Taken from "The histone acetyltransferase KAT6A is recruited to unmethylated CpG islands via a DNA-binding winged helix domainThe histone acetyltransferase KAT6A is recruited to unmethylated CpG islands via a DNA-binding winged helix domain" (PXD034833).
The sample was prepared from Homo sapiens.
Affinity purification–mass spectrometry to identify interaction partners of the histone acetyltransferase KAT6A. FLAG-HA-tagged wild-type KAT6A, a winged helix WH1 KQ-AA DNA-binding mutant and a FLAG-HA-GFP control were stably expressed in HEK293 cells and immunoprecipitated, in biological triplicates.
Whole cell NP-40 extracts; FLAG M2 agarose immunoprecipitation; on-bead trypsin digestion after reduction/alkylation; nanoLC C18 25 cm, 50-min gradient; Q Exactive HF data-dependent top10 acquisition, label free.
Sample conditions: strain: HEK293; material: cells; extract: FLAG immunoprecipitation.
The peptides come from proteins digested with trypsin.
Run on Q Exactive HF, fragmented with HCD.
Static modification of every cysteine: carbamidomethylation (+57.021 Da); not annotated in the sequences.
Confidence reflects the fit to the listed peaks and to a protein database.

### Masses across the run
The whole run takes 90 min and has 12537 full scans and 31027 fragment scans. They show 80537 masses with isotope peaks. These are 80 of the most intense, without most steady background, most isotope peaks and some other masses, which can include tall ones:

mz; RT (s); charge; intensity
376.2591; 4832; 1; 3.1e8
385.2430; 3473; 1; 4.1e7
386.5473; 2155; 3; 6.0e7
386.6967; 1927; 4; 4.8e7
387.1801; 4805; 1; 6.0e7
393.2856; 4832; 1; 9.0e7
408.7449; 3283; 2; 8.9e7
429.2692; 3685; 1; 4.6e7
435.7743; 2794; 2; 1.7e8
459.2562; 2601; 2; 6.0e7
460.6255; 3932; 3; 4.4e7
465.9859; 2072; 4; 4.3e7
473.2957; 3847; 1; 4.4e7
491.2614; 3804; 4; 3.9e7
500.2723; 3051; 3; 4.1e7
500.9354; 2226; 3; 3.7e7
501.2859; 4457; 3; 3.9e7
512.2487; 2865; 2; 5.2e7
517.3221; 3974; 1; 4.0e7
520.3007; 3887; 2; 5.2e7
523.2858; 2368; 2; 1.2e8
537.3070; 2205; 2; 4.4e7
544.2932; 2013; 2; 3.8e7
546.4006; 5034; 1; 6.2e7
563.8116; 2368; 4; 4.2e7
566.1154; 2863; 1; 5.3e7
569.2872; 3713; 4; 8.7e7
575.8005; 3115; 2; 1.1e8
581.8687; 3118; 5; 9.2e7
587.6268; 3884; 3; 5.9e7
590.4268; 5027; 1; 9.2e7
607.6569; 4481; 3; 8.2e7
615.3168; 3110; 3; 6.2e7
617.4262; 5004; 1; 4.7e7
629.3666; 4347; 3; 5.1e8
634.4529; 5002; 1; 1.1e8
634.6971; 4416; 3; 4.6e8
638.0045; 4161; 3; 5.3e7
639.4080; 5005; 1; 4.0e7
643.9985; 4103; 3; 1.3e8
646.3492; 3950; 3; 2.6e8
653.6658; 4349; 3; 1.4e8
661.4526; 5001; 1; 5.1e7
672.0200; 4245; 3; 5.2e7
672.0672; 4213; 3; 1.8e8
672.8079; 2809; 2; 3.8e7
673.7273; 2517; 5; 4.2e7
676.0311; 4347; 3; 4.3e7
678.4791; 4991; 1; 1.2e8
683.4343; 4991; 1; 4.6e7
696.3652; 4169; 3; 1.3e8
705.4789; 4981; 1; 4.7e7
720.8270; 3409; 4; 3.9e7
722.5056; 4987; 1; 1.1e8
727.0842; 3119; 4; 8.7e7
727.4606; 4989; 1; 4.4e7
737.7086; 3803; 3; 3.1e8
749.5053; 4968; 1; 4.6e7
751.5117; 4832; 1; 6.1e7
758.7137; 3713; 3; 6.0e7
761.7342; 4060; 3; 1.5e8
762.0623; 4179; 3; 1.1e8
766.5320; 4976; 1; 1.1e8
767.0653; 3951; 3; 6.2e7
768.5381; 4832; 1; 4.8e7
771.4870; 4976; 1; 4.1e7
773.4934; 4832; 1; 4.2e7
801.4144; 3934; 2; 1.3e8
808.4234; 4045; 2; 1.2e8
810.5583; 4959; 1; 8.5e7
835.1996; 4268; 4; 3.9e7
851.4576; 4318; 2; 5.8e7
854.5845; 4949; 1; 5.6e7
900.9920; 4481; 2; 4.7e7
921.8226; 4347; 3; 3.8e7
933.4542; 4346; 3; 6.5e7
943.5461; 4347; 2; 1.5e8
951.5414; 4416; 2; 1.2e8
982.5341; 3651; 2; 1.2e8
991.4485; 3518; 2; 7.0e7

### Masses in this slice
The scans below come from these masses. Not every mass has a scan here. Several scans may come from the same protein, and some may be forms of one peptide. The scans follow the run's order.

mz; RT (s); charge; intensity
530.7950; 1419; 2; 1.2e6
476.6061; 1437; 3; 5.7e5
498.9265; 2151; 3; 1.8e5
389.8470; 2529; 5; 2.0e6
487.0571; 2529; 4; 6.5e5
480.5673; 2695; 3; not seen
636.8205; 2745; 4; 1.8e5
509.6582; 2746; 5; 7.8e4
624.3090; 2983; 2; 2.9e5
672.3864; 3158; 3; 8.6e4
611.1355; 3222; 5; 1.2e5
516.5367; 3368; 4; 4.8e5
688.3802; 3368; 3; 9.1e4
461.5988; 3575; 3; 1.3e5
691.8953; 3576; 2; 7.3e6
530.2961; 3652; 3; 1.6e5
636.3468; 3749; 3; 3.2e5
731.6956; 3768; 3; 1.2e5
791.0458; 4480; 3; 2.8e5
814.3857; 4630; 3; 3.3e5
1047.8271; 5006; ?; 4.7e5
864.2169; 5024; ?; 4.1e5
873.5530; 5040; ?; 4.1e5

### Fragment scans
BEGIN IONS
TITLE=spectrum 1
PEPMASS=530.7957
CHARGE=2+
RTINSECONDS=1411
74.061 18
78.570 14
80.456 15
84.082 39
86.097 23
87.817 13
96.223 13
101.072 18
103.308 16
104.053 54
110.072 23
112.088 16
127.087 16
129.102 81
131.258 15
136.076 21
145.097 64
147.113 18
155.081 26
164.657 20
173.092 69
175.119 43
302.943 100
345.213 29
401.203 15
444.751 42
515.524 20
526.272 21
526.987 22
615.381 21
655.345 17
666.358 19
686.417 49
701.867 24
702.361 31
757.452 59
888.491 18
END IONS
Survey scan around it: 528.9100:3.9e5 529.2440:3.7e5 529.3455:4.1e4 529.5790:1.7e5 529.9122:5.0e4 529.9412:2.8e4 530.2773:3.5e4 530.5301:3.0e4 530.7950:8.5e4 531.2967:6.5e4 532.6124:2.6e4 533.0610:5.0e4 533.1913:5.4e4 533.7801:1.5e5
ID: TAMAAAKAPTK
Reliability: firm, 99%
From: Large ribosomal subunit protein eL24 (RPL24, P83731)
Ion assignments:
  147.113 y1
  345.213 y3
  615.381 y6
  686.417 y7
  757.452 y8
  888.491 y9
  444.751 y9++
  173.092 b2
  129.102 y1-H2O
  155.081 b2-H2O
  74.061 a1
  145.097 a2
  84.082 immonium K-NH3
  104.053 immonium M

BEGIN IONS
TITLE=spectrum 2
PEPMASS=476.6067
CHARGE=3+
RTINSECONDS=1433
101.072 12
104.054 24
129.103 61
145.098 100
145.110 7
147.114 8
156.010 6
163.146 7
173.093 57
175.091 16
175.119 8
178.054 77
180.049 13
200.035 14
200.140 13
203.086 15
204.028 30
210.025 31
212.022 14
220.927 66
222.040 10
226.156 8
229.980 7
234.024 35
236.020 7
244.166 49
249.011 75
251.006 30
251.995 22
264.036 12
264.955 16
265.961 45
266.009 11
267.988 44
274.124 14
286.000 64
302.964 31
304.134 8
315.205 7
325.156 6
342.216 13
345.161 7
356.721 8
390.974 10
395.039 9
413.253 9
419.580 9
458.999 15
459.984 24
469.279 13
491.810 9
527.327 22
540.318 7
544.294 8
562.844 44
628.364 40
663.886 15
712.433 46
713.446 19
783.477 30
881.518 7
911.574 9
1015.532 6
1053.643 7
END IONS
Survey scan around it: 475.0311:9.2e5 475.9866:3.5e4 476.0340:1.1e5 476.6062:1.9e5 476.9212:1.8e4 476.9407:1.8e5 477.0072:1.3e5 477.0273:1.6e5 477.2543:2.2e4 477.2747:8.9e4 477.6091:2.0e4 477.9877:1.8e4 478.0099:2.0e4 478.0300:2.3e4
Against scan 1, the neutral mass is about 367.22 Da heavier. Recurring here: that scan's b2 and y1. Shifted by that mass, divided by the ion's charge: that scan's y3 to 712.433 (y7 here), y7 to 1053.643 (y11 here), y9++ to 628.364 (y13++ here).
ID: TAMAAAKAPTKAAPK
Reliability: firm, 99%
From: Large ribosomal subunit protein eL24 (RPL24, P83731)
Ion assignments:
  147.114 y1
  244.166 y2
  315.205 y3
  712.433 y7
  356.721 y7++
  783.477 y8
  911.574 y9
  491.810 y10++
  1053.643 y11
  527.327 y11++
  562.844 y12++
  628.364 y13++
  663.886 y14++
  173.093 b2
  304.134 b3
  129.103 y1-H2O
  226.156 y2-H2O
  145.098 a2
  274.124 internal AMA
  342.216 internal AAAK
  345.161 internal AMAA
  469.279 internal PTKAA
  104.054 immonium M

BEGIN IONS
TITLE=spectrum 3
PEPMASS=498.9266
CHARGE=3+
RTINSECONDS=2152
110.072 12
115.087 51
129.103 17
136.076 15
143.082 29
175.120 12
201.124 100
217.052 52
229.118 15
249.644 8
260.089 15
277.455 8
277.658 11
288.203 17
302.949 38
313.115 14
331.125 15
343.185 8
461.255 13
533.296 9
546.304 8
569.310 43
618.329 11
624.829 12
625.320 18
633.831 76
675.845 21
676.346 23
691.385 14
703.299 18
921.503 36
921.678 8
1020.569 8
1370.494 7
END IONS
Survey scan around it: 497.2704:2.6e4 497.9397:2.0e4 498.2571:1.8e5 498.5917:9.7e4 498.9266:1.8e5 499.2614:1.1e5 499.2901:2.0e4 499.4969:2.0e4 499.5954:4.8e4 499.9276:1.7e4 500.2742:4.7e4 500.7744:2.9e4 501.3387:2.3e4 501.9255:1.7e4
ID: DLETRPTQHELR
Reliability: good, 90%
From: Centrosomal protein of 70 kDa (CEP70, Q8NHQ1)
Ion assignments:
  175.120 y1
  288.203 y2
  277.658 y4++
  569.310 y9++
  633.831 y10++
  229.118 b2
  624.829 y10-H2O++
  625.320 y10-NH3++
  201.124 a2
  110.072 immonium H

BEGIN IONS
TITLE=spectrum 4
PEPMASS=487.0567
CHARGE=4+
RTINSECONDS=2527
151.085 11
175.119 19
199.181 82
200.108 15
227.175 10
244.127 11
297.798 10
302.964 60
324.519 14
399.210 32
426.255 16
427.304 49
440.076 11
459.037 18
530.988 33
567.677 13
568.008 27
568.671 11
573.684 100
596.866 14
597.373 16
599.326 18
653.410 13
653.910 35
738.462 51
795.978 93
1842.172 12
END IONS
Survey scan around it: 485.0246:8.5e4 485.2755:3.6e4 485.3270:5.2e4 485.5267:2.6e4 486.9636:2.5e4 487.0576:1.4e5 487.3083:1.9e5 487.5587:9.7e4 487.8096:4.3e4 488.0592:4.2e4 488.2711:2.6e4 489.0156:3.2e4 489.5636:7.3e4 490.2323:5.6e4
ID: LIKDGLIIRKPVTVHSR
Reliability: firm, 99%
From: Large ribosomal subunit protein eL19 (RPL19, P84098)
Ion assignments:
  175.119 y1
  399.210 y3
  200.108 y3++
  599.326 y5
  596.866 y10++
  653.410 y11++
  738.462 y13++
  795.978 y14++
  530.988 y14+++
  573.684 y15+++
  227.175 b2
  199.181 a2
  244.127 internal KD
  597.373 y10++ 13C

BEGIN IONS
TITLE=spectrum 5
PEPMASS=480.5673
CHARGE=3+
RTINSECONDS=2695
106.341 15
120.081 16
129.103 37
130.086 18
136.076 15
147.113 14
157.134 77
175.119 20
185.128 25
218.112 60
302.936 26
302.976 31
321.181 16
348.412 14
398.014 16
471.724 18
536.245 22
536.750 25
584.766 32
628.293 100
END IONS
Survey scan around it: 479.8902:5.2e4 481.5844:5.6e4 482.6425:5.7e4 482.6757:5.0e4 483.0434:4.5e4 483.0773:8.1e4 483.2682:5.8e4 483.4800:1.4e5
ID: AISPEGEDRFYR
Reliability: firm, 99%
From: Rho GTPase-activating protein 32 (ARHGAP32, A7KAX9)
Ion assignments:
  175.119 y1
  321.181 y4++
  471.724 y7++
  536.245 y8++
  584.766 y9++
  628.293 y10++
  185.128 b2
  157.134 a2
  120.081 immonium F
  136.076 immonium Y
  536.750 y8++ 13C

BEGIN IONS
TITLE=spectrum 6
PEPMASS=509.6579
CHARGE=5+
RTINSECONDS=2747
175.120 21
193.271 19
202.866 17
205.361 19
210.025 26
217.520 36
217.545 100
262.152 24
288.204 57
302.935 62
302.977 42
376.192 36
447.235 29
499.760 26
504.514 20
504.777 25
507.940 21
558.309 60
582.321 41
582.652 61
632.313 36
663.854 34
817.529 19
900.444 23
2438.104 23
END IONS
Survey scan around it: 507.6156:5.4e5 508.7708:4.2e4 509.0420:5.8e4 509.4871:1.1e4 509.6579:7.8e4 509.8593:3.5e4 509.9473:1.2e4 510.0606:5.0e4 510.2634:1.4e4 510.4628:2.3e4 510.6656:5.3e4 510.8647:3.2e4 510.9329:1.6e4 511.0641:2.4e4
ID: CGKKKVWLDPNETNEIANANSR
Reliability: good, 90%
From: Large ribosomal subunit protein eL19 (RPL19, P84098)
Ion assignments:
  175.120 y1
  262.152 y2
  376.192 y3
  447.235 y4
  632.313 y6
  558.309 b9++
  663.854 b11++
  900.444 b15++

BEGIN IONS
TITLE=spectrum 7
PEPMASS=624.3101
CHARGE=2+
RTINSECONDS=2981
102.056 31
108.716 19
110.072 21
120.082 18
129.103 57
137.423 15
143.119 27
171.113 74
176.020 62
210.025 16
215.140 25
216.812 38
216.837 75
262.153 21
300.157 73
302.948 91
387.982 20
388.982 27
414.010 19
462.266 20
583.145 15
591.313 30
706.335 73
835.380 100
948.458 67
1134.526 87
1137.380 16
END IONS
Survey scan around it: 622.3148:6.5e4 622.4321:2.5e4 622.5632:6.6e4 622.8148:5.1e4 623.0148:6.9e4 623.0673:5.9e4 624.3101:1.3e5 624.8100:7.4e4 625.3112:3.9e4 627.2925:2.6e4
ID: IGELEDESLSR
Reliability: firm, 99%
From: Centrosomal protein of 70 kDa (CEP70, Q8NHQ1)
Ion assignments:
  262.153 y2
  462.266 y4
  591.313 y5
  706.335 y6
  835.380 y7
  948.458 y8
  1134.526 y10
  171.113 b2
  300.157 b3
  143.119 a2
  102.056 immonium E

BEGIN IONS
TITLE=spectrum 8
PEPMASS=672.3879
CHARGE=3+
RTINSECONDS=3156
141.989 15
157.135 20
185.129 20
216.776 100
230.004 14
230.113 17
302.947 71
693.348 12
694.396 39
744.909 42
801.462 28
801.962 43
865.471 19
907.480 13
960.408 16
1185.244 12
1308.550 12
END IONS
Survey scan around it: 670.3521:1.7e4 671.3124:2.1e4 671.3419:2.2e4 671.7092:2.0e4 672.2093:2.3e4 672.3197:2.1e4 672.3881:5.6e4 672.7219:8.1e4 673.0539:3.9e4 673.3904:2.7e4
ID: LATQLTGPVMPVRNVYKK
Reliability: tentative, 60%
From: Large ribosomal subunit protein eL13 (RPL13, P26373), if the peptide is right
Ion assignments:
  694.396 y12++
  744.909 y13++
  801.462 y14++
  185.129 b2
  157.135 a2
  801.962 y14++ 13C

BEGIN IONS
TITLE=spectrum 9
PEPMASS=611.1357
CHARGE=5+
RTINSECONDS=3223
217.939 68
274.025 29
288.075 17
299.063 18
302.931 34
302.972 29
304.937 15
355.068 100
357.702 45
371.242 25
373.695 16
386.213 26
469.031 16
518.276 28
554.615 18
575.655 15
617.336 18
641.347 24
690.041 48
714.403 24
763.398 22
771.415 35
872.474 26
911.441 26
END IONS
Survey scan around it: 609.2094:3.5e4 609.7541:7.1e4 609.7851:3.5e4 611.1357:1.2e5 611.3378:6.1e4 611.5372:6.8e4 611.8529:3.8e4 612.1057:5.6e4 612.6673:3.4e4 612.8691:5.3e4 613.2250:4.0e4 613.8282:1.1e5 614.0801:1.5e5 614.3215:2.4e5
ID: KPSAPKKGDSSAEELKLATQLTGPVM(+15.99)PVR
Reliability: good, 90%
From: Large ribosomal subunit protein eL13 (RPL13, P26373)
Ion assignments:
  371.242 y3
  518.276 y4
  617.336 y5
  714.403 y6
  357.702 y6++
  771.415 y7
  386.213 y7++
  872.474 y8
  763.398 b15++

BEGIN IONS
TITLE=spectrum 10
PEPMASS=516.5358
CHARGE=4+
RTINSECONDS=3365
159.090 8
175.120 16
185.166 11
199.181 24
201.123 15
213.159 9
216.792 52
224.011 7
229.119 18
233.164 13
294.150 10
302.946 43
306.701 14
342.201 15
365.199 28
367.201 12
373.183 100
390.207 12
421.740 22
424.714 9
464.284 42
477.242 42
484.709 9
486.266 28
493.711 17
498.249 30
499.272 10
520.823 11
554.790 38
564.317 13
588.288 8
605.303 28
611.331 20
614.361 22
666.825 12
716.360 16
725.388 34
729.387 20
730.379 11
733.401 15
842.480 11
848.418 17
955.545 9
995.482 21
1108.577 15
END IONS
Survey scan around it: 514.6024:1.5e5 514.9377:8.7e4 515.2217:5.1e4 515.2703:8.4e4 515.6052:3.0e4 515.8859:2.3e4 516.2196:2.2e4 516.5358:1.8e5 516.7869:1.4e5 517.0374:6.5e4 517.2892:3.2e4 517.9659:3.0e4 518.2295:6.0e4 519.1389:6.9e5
ID: RTDLKDLIIFDKQSSQR
Reliability: firm, 99%
From: Centrosomal protein of 70 kDa (CEP70, Q8NHQ1)
Ion assignments:
  175.120 y1
  390.207 y3
  477.242 y4
  605.303 y5
  733.401 y6
  367.201 y6++
  848.418 y7
  424.714 y7++
  995.482 y8
  498.249 y8++
  1108.577 y9
  554.790 y9++
  611.331 y10++
  725.388 y12++
  564.317 y14+++
  373.183 b3
  486.266 b4
  614.361 b5
  729.387 b6
  365.199 b6++
  842.480 b7
  421.740 b7++
  955.545 b8
  294.150 y5-H2O++
  716.360 y6-NH3
  201.123 internal DL-CO
  229.119 internal DL
  342.201 internal DLI

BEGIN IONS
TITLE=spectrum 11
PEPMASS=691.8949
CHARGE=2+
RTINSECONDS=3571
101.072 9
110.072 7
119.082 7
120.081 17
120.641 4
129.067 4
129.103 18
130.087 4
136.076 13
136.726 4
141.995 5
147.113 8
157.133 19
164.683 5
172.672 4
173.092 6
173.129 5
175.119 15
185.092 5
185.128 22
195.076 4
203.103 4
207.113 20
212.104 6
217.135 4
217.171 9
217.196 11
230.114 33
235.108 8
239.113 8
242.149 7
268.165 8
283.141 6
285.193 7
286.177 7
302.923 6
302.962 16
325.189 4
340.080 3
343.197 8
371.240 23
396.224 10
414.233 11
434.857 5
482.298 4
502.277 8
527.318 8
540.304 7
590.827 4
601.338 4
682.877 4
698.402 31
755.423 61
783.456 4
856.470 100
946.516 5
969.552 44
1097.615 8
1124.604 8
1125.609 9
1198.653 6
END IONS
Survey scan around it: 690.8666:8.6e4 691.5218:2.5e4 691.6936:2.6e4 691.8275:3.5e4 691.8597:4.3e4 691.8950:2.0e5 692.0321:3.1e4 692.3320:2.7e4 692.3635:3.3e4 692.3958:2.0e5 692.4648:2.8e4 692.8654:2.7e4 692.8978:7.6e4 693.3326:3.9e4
ID: LATQLTGPVMPVR
Reliability: firm, 99%
From: Large ribosomal subunit protein eL13 (RPL13, P26373)
Ion assignments:
  175.119 y1
  371.240 y3
  502.277 y4
  698.402 y6
  755.423 y7
  856.470 y8
  969.552 y9
  1097.615 y10
  1198.653 y11
  185.128 b2
  286.177 b3
  414.233 b4
  527.318 b5
  540.304 y10-H2O++
  590.827 y11-H2O++
  268.165 b3-H2O
  396.224 b4-H2O
  157.133 a2
  173.092 internal AT
  212.104 internal TQ-H2O
  230.114 internal TQ
  242.149 internal QL
  325.189 internal TQL-H2O
  343.197 internal TQL
  101.072 immonium Q

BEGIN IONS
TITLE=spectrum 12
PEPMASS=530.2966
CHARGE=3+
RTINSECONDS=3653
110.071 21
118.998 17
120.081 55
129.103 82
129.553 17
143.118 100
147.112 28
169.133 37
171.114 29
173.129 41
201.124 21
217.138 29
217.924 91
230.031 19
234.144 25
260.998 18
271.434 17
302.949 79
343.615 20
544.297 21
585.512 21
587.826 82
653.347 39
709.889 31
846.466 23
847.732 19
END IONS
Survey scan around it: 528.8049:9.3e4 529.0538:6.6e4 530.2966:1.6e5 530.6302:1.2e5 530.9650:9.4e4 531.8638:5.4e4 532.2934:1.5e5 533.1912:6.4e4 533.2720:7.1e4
ID: GLLMSLQNQLKESK
Reliability: good, 90%
From: Centrosomal protein of 70 kDa (CEP70, Q8NHQ1)
Ion assignments:
  147.112 y1
  234.144 y2
  846.466 y7
  587.826 y10++
  653.347 y11++
  709.889 y12++
  171.114 b2
  129.103 y1-H2O
  143.118 a2

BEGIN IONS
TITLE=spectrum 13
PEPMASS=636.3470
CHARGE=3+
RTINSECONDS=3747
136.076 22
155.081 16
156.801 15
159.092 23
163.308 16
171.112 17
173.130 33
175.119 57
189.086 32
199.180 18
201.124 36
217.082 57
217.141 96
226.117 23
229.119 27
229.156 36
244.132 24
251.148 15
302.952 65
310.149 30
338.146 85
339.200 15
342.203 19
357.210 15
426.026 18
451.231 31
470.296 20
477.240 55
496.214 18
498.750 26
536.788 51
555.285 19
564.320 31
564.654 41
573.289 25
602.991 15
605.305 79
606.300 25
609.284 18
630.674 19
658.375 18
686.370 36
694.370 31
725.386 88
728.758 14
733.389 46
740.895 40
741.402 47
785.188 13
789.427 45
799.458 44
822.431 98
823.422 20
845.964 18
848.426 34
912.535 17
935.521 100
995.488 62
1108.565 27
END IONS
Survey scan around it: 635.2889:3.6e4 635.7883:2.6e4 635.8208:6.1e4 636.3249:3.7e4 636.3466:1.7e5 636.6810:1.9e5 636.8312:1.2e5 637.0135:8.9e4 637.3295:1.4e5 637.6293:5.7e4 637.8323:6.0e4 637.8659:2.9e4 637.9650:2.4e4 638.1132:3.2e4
Compared with scan 10, the neutral mass is about 156.09 Da lighter. The peaks in common include that scan's y4, y5, y6, y7, y8, y9, y12++ and y14+++. Shifted by that mass: that scan's b3 to 217.082 (b2 here), b6 to 573.289 (b5 here), b7 to 686.370 (b6 here), b8 to 799.458 (b7 here).
ID: TDLKDLIIFDKQSSQR
Reliability: firm, 99%
From: Centrosomal protein of 70 kDa (CEP70, Q8NHQ1)
Ion assignments:
  175.119 y1
  477.240 y4
  605.305 y5
  733.389 y6
  848.426 y7
  995.488 y8
  1108.565 y9
  725.386 y12++
  789.427 y13++
  845.964 y14++
  564.320 y14+++
  217.082 b2
  573.289 b5
  686.370 b6
  799.458 b7
  912.535 b8
  555.285 b5-H2O
  189.086 a2
  658.375 a6
  630.674 prec-NH3+++
  342.203 internal DLI
  357.210 internal DLK
  470.296 internal LKDL
  564.654 y14+++ 13C

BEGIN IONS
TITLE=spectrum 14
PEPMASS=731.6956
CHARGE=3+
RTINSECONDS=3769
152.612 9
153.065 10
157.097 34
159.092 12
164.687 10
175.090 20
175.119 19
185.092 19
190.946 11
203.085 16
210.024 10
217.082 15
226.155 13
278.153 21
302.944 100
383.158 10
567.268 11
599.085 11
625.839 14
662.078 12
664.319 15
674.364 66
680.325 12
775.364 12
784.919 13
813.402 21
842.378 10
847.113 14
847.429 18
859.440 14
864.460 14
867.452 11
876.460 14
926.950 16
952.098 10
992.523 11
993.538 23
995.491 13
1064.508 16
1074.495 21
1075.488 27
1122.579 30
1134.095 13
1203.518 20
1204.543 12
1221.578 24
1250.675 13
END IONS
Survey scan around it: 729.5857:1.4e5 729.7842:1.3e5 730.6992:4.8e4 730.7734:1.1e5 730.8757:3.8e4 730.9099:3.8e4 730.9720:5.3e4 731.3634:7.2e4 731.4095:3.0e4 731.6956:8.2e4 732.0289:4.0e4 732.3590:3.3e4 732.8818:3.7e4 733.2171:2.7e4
ID: MALNHPYFNDLDNQIKKM via the M+1 peak
Reliability: good, 85%
From: Cyclin-dependent kinase 1 (CDK1, P06493)
Ion assignments:
  278.153 y2
  876.460 y7
  813.402 y13++
  995.491 y16++
  203.085 b2
  567.268 b5
  664.319 b6
  1203.518 b10
  859.440 y7-NH3
  175.090 a2

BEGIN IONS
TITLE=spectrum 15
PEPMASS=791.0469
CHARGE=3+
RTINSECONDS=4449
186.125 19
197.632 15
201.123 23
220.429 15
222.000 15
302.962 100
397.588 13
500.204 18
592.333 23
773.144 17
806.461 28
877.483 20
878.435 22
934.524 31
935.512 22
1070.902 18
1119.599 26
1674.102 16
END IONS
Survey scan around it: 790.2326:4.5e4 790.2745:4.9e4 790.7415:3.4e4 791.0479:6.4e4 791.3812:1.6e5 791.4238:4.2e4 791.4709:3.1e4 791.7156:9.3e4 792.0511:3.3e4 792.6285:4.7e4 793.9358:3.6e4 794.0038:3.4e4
ID: QDVLCLCFSPSEETLVASTSK
Reliability: tentative, 60%
From: Cilia- and flagella-associated protein 57 (CFAP57, Q96MR6), if the peptide is right
Ion assignments:
  592.333 y6
  806.461 y8
  935.512 y9
  878.435 y16++

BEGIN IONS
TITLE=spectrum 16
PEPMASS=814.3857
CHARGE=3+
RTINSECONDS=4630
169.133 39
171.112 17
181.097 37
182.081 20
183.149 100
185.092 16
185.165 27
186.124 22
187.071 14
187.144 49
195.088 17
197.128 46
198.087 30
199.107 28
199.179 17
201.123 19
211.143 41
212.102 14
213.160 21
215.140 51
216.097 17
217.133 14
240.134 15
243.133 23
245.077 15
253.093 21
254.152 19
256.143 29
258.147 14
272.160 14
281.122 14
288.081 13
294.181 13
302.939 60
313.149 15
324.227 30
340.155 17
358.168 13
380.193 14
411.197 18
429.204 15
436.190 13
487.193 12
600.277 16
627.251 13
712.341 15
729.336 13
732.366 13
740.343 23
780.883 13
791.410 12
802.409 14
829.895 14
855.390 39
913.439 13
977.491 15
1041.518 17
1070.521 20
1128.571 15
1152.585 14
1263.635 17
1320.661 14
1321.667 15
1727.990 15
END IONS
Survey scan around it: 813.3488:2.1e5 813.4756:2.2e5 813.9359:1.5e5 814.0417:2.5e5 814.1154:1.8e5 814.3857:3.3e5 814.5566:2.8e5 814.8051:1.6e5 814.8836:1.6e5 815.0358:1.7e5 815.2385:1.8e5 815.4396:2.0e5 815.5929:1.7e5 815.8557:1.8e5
ID: unknown

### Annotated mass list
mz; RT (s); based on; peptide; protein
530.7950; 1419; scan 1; TAMAAAKAPTK; RPL24
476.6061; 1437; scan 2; TAMAAAKAPTKAAPK; RPL24
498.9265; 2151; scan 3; DLETRPTQHELR; CEP70
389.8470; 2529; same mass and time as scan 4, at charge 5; LIKDGLIIRKPVTVHSR; RPL19
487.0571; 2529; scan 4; LIKDGLIIRKPVTVHSR; RPL19
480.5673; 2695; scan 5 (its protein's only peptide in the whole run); AISPEGEDRFYR; ARHGAP32 (rests on one peptide)
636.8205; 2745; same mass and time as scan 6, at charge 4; CGKKKVWLDPNETNEIANANSR; RPL19
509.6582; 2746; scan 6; CGKKKVWLDPNETNEIANANSR; RPL19
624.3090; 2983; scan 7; IGELEDESLSR; CEP70
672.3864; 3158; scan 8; LATQLTGPVMPVRNVYKK (uncertain); RPL13, if the peptide is right
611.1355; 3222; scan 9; KPSAPKKGDSSAEELKLATQLTGPVM(+15.99)PVR; RPL13
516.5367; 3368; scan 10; RTDLKDLIIFDKQSSQR; CEP70
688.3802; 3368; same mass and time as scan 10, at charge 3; RTDLKDLIIFDKQSSQR; CEP70
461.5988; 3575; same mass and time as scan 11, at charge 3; LATQLTGPVMPVR; RPL13
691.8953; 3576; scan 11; LATQLTGPVMPVR; RPL13
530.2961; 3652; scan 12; GLLMSLQNQLKESK; CEP70
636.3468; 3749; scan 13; TDLKDLIIFDKQSSQR; CEP70
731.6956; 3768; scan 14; MALNHPYFNDLDNQIKKM via the M+1 peak; CDK1
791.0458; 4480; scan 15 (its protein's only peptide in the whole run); QDVLCLCFSPSEETLVASTSK (uncertain); CFAP57, if the peptide is right (rests on one peptide)
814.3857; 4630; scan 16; unlabelled; -
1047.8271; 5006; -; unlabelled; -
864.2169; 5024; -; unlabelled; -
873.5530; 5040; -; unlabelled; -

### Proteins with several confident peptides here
- Scans 1 and 2: 2 peptides of Large ribosomal subunit protein eL24 (RPL24, P83731). These scans cover residues 125-139 of its 157 residues.
- Scans 3, 7, 10, 12 and 13: 5 peptides of Centrosomal protein of 70 kDa (CEP70, Q8NHQ1). These scans cover residues 49-65, 126-136, 257-270 and 286-297 of its 597 residues.
- Scans 4 and 6: 2 peptides of Large ribosomal subunit protein eL19 (RPL19, P84098). These scans cover residues 17-38 and 44-60 of its 196 residues.
- Scans 9 and 11: 2 peptides of Large ribosomal subunit protein eL13 (RPL13, P26373). These scans cover residues 130-158 of its 211 residues. Scan 8 may belong here too.